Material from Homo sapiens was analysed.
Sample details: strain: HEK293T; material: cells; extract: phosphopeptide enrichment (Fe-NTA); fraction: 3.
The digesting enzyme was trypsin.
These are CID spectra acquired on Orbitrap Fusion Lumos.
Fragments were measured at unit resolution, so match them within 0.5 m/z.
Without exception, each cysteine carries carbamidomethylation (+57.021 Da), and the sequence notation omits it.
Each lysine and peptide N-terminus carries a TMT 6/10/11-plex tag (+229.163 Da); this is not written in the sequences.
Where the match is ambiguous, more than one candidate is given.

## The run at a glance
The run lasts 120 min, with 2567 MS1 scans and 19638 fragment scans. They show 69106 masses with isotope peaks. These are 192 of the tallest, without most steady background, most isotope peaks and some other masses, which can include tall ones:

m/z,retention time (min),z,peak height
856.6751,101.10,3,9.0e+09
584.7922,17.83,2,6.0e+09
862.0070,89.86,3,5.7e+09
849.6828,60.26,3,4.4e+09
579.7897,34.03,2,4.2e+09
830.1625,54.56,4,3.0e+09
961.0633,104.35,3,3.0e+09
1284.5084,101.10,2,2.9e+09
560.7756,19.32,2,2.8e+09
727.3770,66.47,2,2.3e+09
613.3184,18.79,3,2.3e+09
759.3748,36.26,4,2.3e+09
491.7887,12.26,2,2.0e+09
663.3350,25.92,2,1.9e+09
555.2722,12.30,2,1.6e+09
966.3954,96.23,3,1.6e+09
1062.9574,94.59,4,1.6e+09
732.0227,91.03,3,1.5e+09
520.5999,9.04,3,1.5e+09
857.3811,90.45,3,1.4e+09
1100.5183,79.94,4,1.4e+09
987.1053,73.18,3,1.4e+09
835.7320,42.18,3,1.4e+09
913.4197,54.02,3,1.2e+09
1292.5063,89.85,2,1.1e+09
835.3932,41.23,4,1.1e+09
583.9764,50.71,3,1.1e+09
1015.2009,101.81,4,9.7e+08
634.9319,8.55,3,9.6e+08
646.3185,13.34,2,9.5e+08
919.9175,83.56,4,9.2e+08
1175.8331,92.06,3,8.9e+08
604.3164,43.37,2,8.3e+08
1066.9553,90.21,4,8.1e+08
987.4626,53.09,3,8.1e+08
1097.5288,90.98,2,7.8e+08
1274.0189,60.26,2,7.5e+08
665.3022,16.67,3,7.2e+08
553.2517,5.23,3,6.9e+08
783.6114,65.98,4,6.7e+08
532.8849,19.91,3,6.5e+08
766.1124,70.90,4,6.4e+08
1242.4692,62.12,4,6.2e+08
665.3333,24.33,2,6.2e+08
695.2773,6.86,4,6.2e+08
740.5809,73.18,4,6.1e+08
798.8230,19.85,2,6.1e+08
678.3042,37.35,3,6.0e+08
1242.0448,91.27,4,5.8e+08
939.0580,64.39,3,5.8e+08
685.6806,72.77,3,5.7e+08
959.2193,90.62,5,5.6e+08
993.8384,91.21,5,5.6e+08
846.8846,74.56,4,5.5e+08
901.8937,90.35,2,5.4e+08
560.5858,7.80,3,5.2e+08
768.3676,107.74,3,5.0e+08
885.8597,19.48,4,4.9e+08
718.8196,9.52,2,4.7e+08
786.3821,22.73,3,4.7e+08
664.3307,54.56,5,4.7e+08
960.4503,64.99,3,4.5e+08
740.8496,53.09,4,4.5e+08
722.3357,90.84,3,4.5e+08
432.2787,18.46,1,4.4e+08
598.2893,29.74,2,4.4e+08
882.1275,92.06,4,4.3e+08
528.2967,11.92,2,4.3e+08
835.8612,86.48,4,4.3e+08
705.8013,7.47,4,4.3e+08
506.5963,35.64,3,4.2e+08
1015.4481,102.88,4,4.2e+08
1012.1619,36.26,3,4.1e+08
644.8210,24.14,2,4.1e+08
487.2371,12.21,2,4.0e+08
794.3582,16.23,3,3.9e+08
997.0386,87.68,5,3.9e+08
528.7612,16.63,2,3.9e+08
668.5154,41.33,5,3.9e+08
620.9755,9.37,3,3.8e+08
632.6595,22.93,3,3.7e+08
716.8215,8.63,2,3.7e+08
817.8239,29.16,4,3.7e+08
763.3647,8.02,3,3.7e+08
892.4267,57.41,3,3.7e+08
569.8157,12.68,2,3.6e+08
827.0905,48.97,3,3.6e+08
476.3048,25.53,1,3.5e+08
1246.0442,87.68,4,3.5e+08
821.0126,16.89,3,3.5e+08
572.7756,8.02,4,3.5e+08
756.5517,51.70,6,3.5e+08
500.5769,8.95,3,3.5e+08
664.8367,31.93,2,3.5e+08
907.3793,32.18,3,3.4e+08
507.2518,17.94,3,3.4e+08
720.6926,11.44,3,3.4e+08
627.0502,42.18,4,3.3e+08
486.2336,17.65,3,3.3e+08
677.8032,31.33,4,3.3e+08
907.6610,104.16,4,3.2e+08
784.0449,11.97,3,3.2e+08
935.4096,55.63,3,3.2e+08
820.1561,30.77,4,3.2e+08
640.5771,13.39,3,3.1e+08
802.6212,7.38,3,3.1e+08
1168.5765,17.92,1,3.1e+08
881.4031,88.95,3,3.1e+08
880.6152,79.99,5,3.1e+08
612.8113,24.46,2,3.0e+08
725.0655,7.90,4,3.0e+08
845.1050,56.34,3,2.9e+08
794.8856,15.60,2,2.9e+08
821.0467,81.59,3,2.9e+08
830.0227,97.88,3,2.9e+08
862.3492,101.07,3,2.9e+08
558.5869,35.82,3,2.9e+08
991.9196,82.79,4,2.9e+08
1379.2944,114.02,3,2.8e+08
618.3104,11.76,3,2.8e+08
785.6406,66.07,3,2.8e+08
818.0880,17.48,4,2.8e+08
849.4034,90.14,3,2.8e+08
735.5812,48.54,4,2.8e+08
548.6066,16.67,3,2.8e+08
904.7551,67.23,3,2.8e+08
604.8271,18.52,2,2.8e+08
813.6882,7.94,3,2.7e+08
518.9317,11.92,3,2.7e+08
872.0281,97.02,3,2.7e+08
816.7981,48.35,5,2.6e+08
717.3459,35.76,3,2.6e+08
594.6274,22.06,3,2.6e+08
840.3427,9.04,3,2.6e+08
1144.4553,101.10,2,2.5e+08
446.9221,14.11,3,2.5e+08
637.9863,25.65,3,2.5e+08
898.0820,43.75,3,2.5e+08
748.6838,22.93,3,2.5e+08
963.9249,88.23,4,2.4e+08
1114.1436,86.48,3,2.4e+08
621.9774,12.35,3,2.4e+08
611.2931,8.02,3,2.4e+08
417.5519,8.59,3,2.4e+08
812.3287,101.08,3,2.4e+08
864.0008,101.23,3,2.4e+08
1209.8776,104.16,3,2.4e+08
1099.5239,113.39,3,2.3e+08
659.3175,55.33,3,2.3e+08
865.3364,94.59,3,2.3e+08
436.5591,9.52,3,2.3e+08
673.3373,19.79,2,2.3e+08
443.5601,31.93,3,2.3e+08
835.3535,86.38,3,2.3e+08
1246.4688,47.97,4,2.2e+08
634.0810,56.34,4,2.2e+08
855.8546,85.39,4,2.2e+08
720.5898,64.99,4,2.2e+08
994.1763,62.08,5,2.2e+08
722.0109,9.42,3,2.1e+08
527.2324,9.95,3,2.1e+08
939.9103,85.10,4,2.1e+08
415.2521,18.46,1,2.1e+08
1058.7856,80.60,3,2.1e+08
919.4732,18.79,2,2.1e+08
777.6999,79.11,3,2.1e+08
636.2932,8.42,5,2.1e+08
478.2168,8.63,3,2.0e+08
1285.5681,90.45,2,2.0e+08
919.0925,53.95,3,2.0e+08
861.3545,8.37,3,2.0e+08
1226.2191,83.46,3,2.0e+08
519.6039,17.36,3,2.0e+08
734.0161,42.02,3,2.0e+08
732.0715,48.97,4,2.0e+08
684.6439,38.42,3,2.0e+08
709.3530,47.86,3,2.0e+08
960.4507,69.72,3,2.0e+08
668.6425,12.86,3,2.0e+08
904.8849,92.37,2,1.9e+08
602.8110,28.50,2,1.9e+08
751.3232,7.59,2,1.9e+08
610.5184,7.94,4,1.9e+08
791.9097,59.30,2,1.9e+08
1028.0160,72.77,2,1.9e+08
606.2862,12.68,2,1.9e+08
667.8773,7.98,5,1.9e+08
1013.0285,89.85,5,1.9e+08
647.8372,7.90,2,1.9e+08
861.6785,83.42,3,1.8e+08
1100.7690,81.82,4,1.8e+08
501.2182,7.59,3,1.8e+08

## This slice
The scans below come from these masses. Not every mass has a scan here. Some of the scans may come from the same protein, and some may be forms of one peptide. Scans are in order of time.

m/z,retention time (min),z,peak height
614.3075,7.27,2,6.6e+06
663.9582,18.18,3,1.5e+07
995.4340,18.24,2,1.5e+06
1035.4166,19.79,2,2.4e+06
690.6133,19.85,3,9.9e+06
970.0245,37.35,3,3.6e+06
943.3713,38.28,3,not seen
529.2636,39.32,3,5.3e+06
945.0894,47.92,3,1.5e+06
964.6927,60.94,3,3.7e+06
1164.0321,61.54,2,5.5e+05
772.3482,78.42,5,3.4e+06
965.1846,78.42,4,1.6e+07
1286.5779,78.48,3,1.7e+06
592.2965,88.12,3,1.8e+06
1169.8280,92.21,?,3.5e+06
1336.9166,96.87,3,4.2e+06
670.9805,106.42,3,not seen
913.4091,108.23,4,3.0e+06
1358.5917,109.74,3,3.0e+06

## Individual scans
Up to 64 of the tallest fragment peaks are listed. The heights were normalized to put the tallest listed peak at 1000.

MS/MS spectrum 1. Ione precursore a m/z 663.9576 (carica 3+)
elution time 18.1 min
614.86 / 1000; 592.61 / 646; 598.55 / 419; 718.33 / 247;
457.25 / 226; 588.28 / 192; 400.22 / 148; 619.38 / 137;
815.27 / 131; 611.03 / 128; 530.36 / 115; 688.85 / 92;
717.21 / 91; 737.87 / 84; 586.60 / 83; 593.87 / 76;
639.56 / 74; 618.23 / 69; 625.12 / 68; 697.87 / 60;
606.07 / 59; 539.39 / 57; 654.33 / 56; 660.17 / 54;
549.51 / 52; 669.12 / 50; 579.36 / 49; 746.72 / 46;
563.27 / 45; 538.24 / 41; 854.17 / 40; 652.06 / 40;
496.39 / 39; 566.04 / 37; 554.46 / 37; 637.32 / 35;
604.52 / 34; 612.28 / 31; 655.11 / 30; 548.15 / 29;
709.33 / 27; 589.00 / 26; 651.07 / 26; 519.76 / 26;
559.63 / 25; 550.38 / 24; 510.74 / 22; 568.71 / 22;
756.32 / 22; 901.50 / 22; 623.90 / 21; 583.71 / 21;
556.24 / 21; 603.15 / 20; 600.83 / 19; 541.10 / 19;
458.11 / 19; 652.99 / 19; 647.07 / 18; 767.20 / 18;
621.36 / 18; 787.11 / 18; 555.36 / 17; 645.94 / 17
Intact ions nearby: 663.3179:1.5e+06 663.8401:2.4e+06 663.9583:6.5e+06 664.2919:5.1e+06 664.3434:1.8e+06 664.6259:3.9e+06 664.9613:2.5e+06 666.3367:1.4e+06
Candidate sequences:
- SAS(+79.97)PYPSHSLSS(+79.97)PQR: 70%
- S(+79.97)ASPYPSHSLSS(+79.97)PQR: 20%
Positional isomers that this scan does not fully resolve.
Source protein: Zinc finger CCCH domain-containing protein 13 (ZC3H13, Q5T200)
Identified fragments, assuming the first:
y(3): 400.22
b(3)-H3PO4: 457.25
b(3)-H3PO4 iso1: 458.11
b(8)-H3PO4^2+: 519.76
y(5)-H3PO4: 556.24
b(9)-H3PO4^2+: 563.27
y(10)^2+: 588.28
y(5): 654.33
b(5)-H3PO4: 717.21
y(12)^2+: 718.33
b(5): 815.27
b(7)-H3PO4: 901.50

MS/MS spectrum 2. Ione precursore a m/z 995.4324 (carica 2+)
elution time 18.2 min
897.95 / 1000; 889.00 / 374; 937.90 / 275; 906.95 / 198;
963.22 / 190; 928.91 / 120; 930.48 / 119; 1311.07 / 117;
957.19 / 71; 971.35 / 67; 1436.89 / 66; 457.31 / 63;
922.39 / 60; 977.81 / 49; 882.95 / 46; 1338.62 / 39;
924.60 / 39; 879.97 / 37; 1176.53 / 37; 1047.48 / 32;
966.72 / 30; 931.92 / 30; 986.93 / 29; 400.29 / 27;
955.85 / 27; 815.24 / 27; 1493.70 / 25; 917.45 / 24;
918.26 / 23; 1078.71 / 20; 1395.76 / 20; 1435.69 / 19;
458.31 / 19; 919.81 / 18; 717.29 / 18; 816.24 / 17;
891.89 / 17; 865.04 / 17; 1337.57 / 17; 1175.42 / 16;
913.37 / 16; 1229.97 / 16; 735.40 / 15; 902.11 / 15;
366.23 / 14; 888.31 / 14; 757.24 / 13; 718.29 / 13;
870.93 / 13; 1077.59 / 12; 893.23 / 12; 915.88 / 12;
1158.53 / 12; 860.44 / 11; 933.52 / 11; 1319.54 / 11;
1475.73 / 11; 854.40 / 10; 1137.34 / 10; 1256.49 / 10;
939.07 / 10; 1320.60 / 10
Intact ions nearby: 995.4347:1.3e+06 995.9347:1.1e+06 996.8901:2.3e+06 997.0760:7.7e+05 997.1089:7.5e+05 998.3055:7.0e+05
Candidate sequences:
- SAS(+79.97)PYPSHSLSS(+79.97)PQR: 50%
- S(+79.97)ASPYPSHSLSS(+79.97)PQR: 15%
- SAS(+79.97)PYPSHSLS(+79.97)SPQR: 10%
- SAS(+79.97)PYPSHS(+79.97)LSSPQR: 10%
Positional isomers that this scan does not fully resolve.
Source protein: Zinc finger CCCH domain-containing protein 13 (ZC3H13, Q5T200)
Identified fragments, assuming the first:
y(3): 400.29
b(3)-H3PO4: 457.31
b(3)-H3PO4 iso1: 458.31
b(5)-H3PO4: 717.29
b(5): 815.24
b(5) iso1: 816.24
a(7): 971.35
y(10)-H3PO4: 1077.59
y(12)-H3PO4: 1337.57
y(11): 1338.62
a(11): 1395.76

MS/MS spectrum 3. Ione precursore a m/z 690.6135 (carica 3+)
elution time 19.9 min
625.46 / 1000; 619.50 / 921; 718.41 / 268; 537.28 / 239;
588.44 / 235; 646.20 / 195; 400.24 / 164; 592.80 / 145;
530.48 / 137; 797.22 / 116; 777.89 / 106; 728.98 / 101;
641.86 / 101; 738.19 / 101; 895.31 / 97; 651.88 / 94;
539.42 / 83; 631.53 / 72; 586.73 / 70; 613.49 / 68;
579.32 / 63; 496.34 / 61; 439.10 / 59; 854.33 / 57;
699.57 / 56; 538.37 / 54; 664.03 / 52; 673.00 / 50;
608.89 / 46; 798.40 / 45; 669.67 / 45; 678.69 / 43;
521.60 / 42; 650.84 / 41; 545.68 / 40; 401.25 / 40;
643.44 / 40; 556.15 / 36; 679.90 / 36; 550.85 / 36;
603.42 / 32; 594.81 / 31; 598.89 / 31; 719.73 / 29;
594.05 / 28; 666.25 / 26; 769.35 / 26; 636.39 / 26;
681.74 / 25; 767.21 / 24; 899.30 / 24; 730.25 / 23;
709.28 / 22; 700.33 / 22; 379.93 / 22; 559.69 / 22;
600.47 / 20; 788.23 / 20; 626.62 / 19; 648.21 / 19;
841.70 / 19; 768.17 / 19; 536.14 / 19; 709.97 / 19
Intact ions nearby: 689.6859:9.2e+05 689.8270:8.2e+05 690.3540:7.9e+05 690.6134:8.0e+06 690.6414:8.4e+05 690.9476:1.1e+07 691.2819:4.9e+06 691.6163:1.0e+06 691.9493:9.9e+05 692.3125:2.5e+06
Candidate sequences:
- S(+79.97)AS(+79.97)PYPSHSLSS(+79.97)PQR: 85%
- S(+79.97)AS(+79.97)PYPSHSLS(+79.97)SPQR: 10%
Positional isomers that this scan does not fully resolve.
Source protein: Zinc finger CCCH domain-containing protein 13 (ZC3H13, Q5T200)
Identified fragments, assuming the first:
y(3): 400.24
y(3) iso1: 401.25
b(3)-H3PO4: 537.28
b(3)-H3PO4 iso1: 538.37
b(8)-H3PO4^2+: 559.69
y(10)^2+: 588.44
b(9)-H3PO4^2+: 603.42
y(12)^2+: 718.41
b(5)-H3PO4: 797.22
b(5)-H3PO4 iso1: 798.40
y(7): 854.33
b(5): 895.31

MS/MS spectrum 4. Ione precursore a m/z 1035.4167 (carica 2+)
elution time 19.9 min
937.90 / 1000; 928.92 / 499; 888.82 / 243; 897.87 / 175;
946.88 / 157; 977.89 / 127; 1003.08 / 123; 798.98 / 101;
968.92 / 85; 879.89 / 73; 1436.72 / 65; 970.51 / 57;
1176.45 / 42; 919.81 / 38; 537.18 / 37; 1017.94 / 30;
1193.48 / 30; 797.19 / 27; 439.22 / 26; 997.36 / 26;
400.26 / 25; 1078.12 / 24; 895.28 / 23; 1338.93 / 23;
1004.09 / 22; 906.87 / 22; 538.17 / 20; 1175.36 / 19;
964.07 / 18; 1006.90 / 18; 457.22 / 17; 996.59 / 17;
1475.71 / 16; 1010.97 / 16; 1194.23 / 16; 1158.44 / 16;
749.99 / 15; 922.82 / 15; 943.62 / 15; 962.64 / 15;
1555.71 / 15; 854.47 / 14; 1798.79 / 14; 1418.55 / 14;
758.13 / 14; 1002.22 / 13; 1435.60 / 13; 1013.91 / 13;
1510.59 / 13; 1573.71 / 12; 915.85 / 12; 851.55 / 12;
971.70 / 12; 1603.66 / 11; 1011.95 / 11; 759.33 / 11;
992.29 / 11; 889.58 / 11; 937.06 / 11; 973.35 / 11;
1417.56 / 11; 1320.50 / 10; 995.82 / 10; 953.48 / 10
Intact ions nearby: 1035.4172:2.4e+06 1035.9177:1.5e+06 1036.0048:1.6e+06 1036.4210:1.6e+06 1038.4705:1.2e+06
Candidate sequences:
- S(+79.97)AS(+79.97)PYPSHSLSS(+79.97)PQR: 45%
- SAS(+79.97)PY(+79.97)PSHSLSS(+79.97)PQR: 10%
- S(+79.97)AS(+79.97)PYPSHSLS(+79.97)SPQR: 5%
- S(+79.97)ASPY(+79.97)PSHSLSS(+79.97)PQR: 5%
Positional isomers that this scan does not fully resolve.
Source protein: Zinc finger CCCH domain-containing protein 13 (ZC3H13, Q5T200), if the peptide is right
Identified fragments, assuming the first:
y(3): 400.26
b(3)-H3PO4: 537.18
b(5)-H3PO4: 797.19
b(5): 895.28

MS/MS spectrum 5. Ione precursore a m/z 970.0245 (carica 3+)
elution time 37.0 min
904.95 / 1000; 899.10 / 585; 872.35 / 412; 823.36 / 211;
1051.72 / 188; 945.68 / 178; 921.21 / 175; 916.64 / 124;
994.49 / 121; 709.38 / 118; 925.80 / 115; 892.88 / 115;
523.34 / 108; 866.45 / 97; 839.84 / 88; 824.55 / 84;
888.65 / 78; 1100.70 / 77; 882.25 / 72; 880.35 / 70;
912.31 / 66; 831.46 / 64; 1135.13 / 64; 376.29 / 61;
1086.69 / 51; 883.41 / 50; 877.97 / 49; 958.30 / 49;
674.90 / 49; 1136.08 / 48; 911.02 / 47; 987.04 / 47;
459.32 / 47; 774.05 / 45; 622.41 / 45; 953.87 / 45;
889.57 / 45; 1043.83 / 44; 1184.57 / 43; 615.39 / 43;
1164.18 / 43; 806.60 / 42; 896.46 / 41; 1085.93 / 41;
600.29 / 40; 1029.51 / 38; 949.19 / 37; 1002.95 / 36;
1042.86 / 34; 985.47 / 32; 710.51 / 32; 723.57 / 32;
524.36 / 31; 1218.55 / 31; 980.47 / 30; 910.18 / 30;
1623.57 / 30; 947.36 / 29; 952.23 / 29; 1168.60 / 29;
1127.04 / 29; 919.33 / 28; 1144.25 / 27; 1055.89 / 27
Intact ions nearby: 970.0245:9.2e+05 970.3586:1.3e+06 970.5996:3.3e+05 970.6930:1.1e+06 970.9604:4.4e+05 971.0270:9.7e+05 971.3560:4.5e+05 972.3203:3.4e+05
Candidate sequences: unassigned

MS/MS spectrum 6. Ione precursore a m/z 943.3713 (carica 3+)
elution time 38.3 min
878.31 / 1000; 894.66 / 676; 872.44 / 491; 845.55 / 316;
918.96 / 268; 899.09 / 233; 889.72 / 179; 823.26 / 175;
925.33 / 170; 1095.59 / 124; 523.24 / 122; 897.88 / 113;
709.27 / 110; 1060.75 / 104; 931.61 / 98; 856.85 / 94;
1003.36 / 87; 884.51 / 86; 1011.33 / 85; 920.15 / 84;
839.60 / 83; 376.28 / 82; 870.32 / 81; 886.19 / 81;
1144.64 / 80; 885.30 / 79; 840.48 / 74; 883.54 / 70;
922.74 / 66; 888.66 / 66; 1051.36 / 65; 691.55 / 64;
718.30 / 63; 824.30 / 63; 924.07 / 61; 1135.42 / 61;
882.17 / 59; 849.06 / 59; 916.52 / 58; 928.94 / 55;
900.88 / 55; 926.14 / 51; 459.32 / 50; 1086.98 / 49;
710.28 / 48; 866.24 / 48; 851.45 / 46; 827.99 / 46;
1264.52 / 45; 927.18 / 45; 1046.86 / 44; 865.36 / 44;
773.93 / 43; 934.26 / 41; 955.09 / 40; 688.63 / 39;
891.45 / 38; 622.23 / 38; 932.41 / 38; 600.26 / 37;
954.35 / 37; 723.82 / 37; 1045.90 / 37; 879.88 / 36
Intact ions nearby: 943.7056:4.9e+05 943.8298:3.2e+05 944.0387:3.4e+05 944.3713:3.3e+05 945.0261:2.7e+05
Candidate sequences:
- RVDS(+79.97)DSDS(+79.97)DS(+79.97)EDDINSVM(+15.99)K: 30%
- RVDS(+79.97)DS(+79.97)DSDS(+79.97)EDDINSVM(+15.99)K: 25%
- RVDS(+79.97)DS(+79.97)DS(+79.97)DSEDDINSVM(+15.99)K: 20%
- RVDSDS(+79.97)DS(+79.97)DS(+79.97)EDDINSVM(+15.99)K: 20%
Positional isomers that this scan does not fully resolve.
Source protein: Nipped-B-like protein (NIPBL, Q6KC79)
Identified fragments, assuming the first:
y(1): 376.28
y(2): 523.24
b(3): 600.26
y(3): 622.23
y(4): 709.27
y(4) iso1: 710.28
b(10)-H3PO4^2+: 718.30
y(5): 823.26
y(5) iso1: 824.30
b(5)-NH3: 865.36
y(12)^2+: 872.44
b(5): 882.17
b(12)^2+: 889.72
b(13)-H3PO4^2+: 897.88
b(14)-H3PO4^2+: 954.35
b(14)^2+: 1003.36
b(15)-H3PO4^2+: 1011.33
b(15)^2+: 1060.75

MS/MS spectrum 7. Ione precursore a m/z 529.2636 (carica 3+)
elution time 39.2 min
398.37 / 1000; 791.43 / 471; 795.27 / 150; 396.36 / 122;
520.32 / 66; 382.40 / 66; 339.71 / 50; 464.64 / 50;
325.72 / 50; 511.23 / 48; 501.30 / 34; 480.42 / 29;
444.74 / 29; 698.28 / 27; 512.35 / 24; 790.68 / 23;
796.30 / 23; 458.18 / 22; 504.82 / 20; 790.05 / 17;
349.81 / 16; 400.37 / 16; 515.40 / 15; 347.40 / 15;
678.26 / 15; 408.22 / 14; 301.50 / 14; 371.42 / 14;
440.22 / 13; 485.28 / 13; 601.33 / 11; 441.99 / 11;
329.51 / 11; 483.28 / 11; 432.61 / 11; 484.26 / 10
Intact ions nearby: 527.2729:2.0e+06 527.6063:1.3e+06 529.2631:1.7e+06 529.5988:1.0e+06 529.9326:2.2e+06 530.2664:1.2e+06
Candidate sequences:
- SS(+79.97)PPLPPPAEER: 80%
- S(+79.97)SPPLPPPAEER: 15%
Positional isomers that this scan does not fully resolve.
Source protein: Protein capicua homolog (CIC, Q96RK0)
Identified fragments, assuming the first:
y(7)^2+: 398.37
y(6): 698.28
b(5): 791.43
y(7): 795.27
y(7) iso1: 796.30

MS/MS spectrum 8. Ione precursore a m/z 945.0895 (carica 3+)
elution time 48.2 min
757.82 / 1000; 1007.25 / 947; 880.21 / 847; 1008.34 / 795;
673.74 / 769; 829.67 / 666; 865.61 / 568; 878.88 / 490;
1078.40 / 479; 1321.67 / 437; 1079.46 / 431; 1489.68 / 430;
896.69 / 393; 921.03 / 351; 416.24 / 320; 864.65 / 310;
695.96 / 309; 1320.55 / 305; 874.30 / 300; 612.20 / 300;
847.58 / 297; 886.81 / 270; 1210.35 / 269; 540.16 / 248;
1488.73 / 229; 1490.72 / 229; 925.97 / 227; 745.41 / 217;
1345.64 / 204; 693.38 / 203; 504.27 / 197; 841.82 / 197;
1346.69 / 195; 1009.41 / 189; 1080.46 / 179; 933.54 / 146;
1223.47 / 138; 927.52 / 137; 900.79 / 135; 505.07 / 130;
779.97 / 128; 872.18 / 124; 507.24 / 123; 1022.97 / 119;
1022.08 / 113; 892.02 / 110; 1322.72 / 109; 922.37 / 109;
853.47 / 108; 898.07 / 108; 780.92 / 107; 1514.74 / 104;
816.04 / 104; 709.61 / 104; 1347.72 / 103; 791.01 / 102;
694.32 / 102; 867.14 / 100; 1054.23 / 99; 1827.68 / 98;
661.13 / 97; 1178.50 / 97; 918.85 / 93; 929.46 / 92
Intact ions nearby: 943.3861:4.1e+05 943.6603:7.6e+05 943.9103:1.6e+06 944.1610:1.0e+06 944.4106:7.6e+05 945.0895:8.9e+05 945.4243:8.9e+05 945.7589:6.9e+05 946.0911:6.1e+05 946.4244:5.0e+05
Candidate sequences:
- GEPPT(+79.97)PPS(+79.97)PAPAPAVAPGGSSESSSGR: 90%
Source protein: Protein capicua homolog (CIC, Q96RK0)
Identified fragments:
b(2): 416.24
y(11)^2+: 504.27
y(15)^2+: 673.74
b(5)-H3PO4: 693.38
b(5)-H3PO4 iso1: 694.32
y(17)^2+: 757.82
b(14)-H3PO4^2+: 779.97
b(15)-H3PO4^2+: 829.67
y(19)^2+: 841.82
y(9): 853.47
b(15)^2+: 878.88
y(11): 1007.25
y(22)^2+: 1022.08
b(20)-H2O^2+ or b(8)-H3PO4: 1054.23
y(12): 1078.40
b(10): 1320.55
y(15): 1345.64
y(15) iso1: 1346.69
b(12): 1488.73

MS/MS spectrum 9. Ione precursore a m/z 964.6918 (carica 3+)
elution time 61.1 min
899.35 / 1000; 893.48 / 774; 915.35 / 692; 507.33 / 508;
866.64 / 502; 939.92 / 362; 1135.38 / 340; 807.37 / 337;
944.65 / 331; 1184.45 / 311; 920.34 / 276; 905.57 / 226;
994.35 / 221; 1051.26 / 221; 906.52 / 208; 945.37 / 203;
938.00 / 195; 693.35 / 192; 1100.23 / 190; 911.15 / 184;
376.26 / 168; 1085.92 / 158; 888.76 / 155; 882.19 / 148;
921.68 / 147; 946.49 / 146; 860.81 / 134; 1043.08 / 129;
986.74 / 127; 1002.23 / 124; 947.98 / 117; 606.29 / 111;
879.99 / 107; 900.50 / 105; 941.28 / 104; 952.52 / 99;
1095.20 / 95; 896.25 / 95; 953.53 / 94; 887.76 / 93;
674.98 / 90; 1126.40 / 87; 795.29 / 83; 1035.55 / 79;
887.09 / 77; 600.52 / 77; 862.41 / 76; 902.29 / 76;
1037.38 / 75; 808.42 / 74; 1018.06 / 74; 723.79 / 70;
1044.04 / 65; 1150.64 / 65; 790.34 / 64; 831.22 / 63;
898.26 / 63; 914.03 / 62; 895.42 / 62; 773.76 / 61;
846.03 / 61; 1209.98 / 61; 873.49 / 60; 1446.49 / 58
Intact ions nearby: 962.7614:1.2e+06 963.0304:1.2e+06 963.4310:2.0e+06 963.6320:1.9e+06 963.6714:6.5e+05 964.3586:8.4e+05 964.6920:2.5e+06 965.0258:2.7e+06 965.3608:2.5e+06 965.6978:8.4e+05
Candidate sequences:
- RVDS(+79.97)DS(+79.97)DS(+79.97)DS(+79.97)EDDINSVMK: 85%
Source protein: Nipped-B-like protein (NIPBL, Q6KC79)
Identified fragments:
y(1): 376.26
y(2): 507.33
b(3): 600.52
y(3): 606.29
y(10)-H3PO4^2+ or b(9)-H3PO4^2+: 674.98
y(4): 693.35
y(5)-NH3: 790.34
y(5): 807.37
y(5) iso1: 808.42
y(13)-H3PO4^2+: 873.49
b(5): 882.19
y(6) or b(12)-H2O^2+: 920.34
b(13)-H3PO4^2+: 938.00
b(13)^2+: 986.74
b(14)-H3PO4^2+: 994.35
y(7): 1035.55
b(14)^2+: 1043.08
b(15)-H3PO4^2+: 1051.26
b(16)-H3PO4^2+: 1095.20
b(15)^2+: 1100.23
y(8): 1150.64
b(17)-H2O^2+: 1184.45
b(18)-H3PO4^2+: 1209.98

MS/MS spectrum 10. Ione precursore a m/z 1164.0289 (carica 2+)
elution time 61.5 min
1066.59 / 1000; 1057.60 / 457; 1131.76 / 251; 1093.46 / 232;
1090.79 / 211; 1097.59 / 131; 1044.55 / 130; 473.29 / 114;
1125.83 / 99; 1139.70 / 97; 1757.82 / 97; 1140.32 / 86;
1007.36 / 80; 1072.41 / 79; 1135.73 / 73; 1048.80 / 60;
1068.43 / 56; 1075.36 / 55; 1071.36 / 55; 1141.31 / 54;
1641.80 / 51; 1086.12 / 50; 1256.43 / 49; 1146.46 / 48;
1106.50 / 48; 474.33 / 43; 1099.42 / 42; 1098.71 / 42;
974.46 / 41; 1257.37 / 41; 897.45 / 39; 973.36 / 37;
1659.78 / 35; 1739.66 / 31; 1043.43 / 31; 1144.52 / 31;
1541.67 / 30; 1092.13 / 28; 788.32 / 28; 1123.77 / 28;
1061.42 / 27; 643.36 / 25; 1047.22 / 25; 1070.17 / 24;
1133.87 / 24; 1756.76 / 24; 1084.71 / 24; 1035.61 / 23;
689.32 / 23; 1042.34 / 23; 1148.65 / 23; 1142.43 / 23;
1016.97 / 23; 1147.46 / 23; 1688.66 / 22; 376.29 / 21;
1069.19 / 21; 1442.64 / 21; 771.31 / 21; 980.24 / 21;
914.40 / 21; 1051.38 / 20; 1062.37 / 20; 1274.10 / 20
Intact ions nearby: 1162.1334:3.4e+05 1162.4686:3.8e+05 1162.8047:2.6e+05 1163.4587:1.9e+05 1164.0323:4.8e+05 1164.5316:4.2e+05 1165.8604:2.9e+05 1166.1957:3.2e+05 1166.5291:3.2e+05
Candidate sequences:
- GNIET(+79.97)TSEDGQVFS(+79.97)PK: 40%
- GNIETT(+79.97)SEDGQVFS(+79.97)PK: 25%
- GNIETTS(+79.97)EDGQVFS(+79.97)PK: 20%
Positional isomers that this scan does not fully resolve.
Source protein: Zinc finger CCCH domain-containing protein 13 (ZC3H13, Q5T200)
Identified fragments, assuming the first:
y(1): 376.29
y(2): 473.29
y(2) iso1: 474.33
b(4): 643.36
y(4)-H3PO4: 689.32
y(5)-H3PO4: 788.32
a(6): 897.45
b(7)-H3PO4: 914.40
y(7)-H3PO4: 973.36
b(8)-H3PO4: 1043.43
y(7): 1071.36
b(9): 1256.43
b(9) iso1: 1257.37
b(12)-H3PO4: 1442.64
b(14)-H3PO4: 1756.76

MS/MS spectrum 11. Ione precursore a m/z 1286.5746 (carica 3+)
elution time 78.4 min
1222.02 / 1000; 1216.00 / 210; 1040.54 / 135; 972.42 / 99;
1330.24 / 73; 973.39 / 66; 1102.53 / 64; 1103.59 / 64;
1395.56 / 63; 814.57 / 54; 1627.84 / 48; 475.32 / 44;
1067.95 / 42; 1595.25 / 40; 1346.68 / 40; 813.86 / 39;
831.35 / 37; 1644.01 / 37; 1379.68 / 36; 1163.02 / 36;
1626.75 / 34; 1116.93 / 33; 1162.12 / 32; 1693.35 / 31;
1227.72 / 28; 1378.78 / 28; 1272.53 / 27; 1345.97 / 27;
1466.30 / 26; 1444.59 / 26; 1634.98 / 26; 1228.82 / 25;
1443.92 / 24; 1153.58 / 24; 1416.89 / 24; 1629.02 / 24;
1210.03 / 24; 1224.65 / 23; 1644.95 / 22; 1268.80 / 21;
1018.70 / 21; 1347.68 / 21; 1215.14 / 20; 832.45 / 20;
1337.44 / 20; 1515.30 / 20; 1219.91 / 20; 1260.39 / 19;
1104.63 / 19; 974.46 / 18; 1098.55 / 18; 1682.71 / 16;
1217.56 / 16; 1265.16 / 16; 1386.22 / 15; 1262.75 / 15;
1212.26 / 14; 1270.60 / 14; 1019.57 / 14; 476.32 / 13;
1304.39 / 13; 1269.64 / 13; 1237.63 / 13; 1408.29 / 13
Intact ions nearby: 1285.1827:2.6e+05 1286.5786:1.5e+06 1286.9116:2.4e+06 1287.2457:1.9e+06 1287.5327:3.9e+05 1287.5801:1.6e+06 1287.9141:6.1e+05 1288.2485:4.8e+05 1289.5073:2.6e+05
Candidate sequences:
- LQEEQDGGS(+79.97)S(+79.97)DEDRAGPAPPGASDGVDIQDVK: 85%
Source protein: Probable ATP-dependent RNA helicase DHX34 (DHX34, Q14147)
Identified fragments:
y(2): 475.32
y(2) iso1: 476.32
y(14)^2+: 813.86
y(5): 831.35
y(5) iso1: 832.45
b(6): 972.42
b(6) iso1: 973.39
y(19)^2+: 1040.54
y(8): 1102.53
y(21)^2+: 1162.12
y(9): 1217.56
b(23)-H3PO4^2+: 1272.53
y(14): 1626.75

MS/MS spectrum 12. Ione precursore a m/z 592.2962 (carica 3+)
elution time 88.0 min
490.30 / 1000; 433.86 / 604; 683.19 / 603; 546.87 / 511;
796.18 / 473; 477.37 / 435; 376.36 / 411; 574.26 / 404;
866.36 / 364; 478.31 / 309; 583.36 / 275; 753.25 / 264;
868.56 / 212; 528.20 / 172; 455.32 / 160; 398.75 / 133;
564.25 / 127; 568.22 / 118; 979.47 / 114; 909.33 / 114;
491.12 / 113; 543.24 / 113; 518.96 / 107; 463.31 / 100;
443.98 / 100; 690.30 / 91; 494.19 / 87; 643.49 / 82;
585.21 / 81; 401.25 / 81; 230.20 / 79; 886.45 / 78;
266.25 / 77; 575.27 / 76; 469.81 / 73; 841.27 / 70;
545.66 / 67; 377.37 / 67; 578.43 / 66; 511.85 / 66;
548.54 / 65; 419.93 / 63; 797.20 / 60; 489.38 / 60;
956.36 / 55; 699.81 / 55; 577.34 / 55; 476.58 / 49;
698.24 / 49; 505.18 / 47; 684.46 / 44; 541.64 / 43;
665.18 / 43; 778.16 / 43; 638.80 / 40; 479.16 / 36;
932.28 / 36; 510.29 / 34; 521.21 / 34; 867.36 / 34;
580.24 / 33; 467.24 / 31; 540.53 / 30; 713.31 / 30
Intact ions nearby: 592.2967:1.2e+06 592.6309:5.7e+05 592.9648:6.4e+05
Candidate sequences:
- DVPPDILLDS(+79.97)PER: 99%
Source protein: Nipped-B-like protein (NIPBL, Q6KC79)
Identified fragments:
y(6)^2+: 398.75
y(3): 401.25
b(6)^2+: 433.86
y(7)^2+: 455.32
b(7)^2+: 490.30
y(8)^2+: 511.85
b(8)^2+: 546.87
y(4): 568.22
y(5)-H3PO4: 585.21
b(10)-H3PO4^2+: 638.80
y(5)-H2O: 665.18
y(5): 683.19
y(6)-H3PO4: 698.24
b(5): 753.25
y(6): 796.18
y(6) iso1: 797.20
b(6): 866.36
b(6) iso1: 867.36
y(7): 909.33
b(7): 979.47

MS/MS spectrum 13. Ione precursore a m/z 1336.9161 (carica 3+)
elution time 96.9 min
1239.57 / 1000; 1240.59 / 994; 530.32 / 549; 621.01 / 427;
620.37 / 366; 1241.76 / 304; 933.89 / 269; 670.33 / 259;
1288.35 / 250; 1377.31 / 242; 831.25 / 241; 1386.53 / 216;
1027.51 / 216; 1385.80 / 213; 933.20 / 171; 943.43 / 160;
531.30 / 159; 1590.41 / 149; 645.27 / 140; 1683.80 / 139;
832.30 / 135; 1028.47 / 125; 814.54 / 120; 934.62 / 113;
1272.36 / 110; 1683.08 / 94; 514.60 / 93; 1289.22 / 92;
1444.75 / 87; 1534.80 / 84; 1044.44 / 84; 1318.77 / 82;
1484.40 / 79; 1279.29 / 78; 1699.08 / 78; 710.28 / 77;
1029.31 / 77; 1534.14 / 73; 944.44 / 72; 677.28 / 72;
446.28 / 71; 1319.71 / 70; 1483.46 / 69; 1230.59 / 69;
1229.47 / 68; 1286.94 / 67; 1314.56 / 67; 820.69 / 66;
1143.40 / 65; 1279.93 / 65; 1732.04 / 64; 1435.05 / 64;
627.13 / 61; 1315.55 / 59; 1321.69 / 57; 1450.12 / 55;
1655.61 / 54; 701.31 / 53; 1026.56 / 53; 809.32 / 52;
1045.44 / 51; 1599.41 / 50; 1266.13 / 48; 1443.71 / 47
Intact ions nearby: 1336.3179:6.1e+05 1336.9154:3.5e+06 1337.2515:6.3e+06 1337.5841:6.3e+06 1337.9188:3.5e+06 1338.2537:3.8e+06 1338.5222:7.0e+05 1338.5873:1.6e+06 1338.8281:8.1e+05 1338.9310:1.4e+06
Candidate sequences:
- TDPASLETGQDS(+79.97)EDDSGEPEDWVPDPVDADPGK: 50%
- TDPASLETGQDSEDDS(+79.97)GEPEDWVPDPVDADPGK: 35%
Positional isomers that this scan does not fully resolve.
Source protein: Anaphase-promoting complex subunit 2 (ANAPC2, Q9UJX6)
Identified fragments, assuming the first:
b(2): 446.28
y(3): 530.32
y(3) iso1: 531.30
y(10)^2+: 620.37
y(4): 645.27
y(11)^2+: 670.33
b(5): 701.31
b(6): 814.54
y(6): 831.25
y(6) iso1: 832.30
y(15)^2+: 933.89
b(7): 943.43
b(7) iso1: 944.44
y(8): 1027.51
y(8) iso1: 1028.47
b(8): 1044.44
b(8) iso1: 1045.44
b(10): 1229.47
y(10): 1239.57
b(22)-H3PO4^2+: 1286.94
y(11)-NH3: 1321.69
b(23)^2+: 1385.80
b(29)^2+: 1683.08

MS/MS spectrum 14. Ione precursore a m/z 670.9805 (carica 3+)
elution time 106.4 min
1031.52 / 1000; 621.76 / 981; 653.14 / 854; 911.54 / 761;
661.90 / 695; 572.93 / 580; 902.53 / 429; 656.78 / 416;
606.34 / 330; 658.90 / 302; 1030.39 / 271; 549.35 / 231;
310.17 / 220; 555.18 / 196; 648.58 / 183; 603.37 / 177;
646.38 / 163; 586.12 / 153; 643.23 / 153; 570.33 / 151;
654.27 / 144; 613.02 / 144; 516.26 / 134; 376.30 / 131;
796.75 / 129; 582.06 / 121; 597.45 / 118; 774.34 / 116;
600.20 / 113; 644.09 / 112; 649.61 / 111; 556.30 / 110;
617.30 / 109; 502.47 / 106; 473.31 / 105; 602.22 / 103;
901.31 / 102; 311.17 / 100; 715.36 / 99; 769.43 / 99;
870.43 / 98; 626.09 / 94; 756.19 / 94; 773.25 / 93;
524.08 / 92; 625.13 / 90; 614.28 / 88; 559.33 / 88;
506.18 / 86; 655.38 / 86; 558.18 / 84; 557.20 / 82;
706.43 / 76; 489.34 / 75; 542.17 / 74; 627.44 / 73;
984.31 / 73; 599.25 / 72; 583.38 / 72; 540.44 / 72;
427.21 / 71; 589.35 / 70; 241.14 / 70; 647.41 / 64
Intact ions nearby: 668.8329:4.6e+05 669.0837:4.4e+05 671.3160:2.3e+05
Candidate sequences: unidentified

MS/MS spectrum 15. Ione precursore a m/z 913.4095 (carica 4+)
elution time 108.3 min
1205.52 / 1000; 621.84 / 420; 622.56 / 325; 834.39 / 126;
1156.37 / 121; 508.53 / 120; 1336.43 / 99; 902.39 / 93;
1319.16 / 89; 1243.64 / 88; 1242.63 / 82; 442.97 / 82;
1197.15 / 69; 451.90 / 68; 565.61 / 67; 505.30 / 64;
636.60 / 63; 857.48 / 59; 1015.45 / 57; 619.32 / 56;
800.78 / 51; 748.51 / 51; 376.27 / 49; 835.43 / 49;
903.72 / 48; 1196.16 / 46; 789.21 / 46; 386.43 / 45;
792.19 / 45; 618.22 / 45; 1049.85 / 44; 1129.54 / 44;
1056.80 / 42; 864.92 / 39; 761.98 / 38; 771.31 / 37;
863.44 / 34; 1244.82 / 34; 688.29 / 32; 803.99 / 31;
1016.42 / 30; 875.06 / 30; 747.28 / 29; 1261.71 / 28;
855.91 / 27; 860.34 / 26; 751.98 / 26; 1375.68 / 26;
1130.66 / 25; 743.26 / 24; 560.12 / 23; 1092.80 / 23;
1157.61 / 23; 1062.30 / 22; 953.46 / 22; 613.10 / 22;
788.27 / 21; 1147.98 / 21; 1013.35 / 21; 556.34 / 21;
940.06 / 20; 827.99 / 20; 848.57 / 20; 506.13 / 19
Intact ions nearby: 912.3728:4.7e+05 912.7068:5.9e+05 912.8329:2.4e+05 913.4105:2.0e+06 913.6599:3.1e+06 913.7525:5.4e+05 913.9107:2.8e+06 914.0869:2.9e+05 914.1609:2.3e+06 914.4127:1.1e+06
Candidate sequences:
- DSQQTLINIPS(+79.97)LNDSDS(+79.97)EIEDISEIESNR: 45%
- DSQQTLINIPSLNDS(+79.97)DS(+79.97)EIEDISEIESNR: 35%
- DSQQTLINIPS(+79.97)LNDS(+79.97)DSEIEDISEIESNR: 15%
Positional isomers that this scan does not fully resolve.
Source protein: Tight junction protein 2 (TJP2, Q9UDY2)
Identified fragments, assuming the first:
y(3): 376.27
y(4): 505.30
y(4) iso1: 506.13
b(7)^2+: 508.53
b(3): 560.12
y(5): 618.22
b(9)^2+: 621.84
b(4): 688.29
y(6): 747.28
y(13)-H3PO4^2+: 751.98
b(5)-H2O: 771.31
y(7): 834.39
y(7) iso1: 835.43
b(6): 902.39
b(7): 1015.45
b(8): 1129.54
b(8) iso1: 1130.66
y(19)^2+: 1156.37
b(9): 1242.63
y(21)^2+: 1261.71

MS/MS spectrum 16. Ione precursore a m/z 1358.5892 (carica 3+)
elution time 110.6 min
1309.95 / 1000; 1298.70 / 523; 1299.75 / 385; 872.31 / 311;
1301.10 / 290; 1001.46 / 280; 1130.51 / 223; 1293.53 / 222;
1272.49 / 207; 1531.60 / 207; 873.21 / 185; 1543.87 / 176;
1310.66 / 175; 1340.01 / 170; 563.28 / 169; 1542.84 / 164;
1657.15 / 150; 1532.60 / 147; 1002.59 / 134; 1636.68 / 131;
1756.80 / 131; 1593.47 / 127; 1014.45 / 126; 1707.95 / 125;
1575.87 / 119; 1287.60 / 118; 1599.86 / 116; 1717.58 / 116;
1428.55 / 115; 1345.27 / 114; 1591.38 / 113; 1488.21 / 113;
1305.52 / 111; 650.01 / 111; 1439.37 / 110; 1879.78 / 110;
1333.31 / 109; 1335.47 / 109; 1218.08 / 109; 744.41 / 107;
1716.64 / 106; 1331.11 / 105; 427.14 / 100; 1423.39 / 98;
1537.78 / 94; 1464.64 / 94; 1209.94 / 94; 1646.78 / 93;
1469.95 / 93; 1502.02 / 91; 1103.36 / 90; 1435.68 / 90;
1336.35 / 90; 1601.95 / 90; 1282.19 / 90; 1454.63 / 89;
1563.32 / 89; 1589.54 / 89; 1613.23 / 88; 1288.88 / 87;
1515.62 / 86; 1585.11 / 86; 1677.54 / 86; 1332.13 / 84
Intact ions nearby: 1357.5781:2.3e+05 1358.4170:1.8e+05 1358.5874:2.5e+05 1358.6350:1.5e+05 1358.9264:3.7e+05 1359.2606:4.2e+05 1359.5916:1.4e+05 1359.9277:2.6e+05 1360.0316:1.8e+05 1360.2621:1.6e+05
Candidate sequences:
- LIS(+79.97)DFEDTDGEGGAYT(+79.97)DNELDEPAEEPLVSSITR: 70%
- LIS(+79.97)DFEDTDGEGGAY(+79.97)TDNELDEPAEEPLVSSITR: 10%
- LISDFEDT(+79.97)DGEGGAYT(+79.97)DNELDEPAEEPLVSSITR: 5%
Positional isomers that this scan does not fully resolve.
Source protein: Tight junction protein 2 (TJP2, Q9UDY2)
Identified fragments, assuming the first:
y(5): 563.28
y(12)^2+: 650.01
y(8): 872.31
y(8) iso1: 873.21
y(9): 1001.46
y(9) iso1: 1002.59
b(6): 1014.45
y(10): 1130.51
b(19)^2+: 1209.94
y(23)^2+: 1272.49
y(24)-H3PO4^2+: 1287.60
y(12): 1298.70
y(12) iso1: 1299.75
b(25)-H3PO4^2+: 1488.21
b(11): 1531.60
b(11) iso1: 1532.60
y(14): 1542.84
y(14) iso1: 1543.87
b(26)^2+: 1601.95
b(14): 1716.64
b(14) iso1: 1717.58
b(15): 1879.78

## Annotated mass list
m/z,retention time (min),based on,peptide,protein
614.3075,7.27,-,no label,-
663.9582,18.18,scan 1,SAS(+79.97)PYPSHSLSS(+79.97)PQR (site uncertain),ZC3H13
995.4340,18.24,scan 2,SAS(+79.97)PYPSHSLSS(+79.97)PQR (site uncertain),ZC3H13
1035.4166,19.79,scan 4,S(+79.97)AS(+79.97)PYPSHSLSS(+79.97)PQR (only a guess),"ZC3H13, if the peptide is right"
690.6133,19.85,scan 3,S(+79.97)AS(+79.97)PYPSHSLSS(+79.97)PQR (site uncertain),ZC3H13
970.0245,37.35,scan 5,no label,-
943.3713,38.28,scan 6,RVDS(+79.97)DSDS(+79.97)DS(+79.97)EDDINSVM(+15.99)K (site uncertain),NIPBL
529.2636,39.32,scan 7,SS(+79.97)PPLPPPAEER (site uncertain),CIC
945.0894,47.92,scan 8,GEPPT(+79.97)PPS(+79.97)PAPAPAVAPGGSSESSSGR,CIC
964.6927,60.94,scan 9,RVDS(+79.97)DS(+79.97)DS(+79.97)DS(+79.97)EDDINSVMK,NIPBL
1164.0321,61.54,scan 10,GNIET(+79.97)TSEDGQVFS(+79.97)PK (site uncertain),ZC3H13
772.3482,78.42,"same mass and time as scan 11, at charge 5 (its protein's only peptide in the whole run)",LQEEQDGGS(+79.97)S(+79.97)DEDRAGPAPPGASDGVDIQDVK,DHX34 (rests on one peptide)
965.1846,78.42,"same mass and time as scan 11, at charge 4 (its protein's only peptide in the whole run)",LQEEQDGGS(+79.97)S(+79.97)DEDRAGPAPPGASDGVDIQDVK,DHX34 (rests on one peptide)
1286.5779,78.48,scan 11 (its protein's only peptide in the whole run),LQEEQDGGS(+79.97)S(+79.97)DEDRAGPAPPGASDGVDIQDVK,DHX34 (rests on one peptide)
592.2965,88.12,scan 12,DVPPDILLDS(+79.97)PER,NIPBL
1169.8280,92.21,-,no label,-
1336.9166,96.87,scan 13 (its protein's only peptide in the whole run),TDPASLETGQDS(+79.97)EDDSGEPEDWVPDPVDADPGK (site uncertain),ANAPC2 (rests on one peptide)
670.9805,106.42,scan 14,no label,-
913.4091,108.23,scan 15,DSQQTLINIPS(+79.97)LNDSDS(+79.97)EIEDISEIESNR (site uncertain),TJP2
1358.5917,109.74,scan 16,LIS(+79.97)DFEDTDGEGGAYT(+79.97)DNELDEPAEEPLVSSITR (site uncertain),TJP2

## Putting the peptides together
- Scans 1, 2, 3 and 10: 2 peptides of Zinc finger CCCH domain-containing protein 13 (ZC3H13, Q5T200). These scans cover residues 370-384 and 980-995 of its 1668 residues. Scan 4 may belong here too.
- Scans 6, 9 and 12: 2 peptides of Nipped-B-like protein (NIPBL, Q6KC79). These scans cover residues 309-321 and 2506-2524 of its 2804 residues.
- Scans 7 and 8: 2 peptides of Protein capicua homolog (CIC, Q96RK0). These scans cover residues 2154-2165 and 2196-2222 of its 2517 residues.
- Scans 15 and 16: 2 peptides of Tight junction protein 2 (TJP2, Q9UDY2). These scans cover residues 384-412 and 918-951 of its 1190 residues.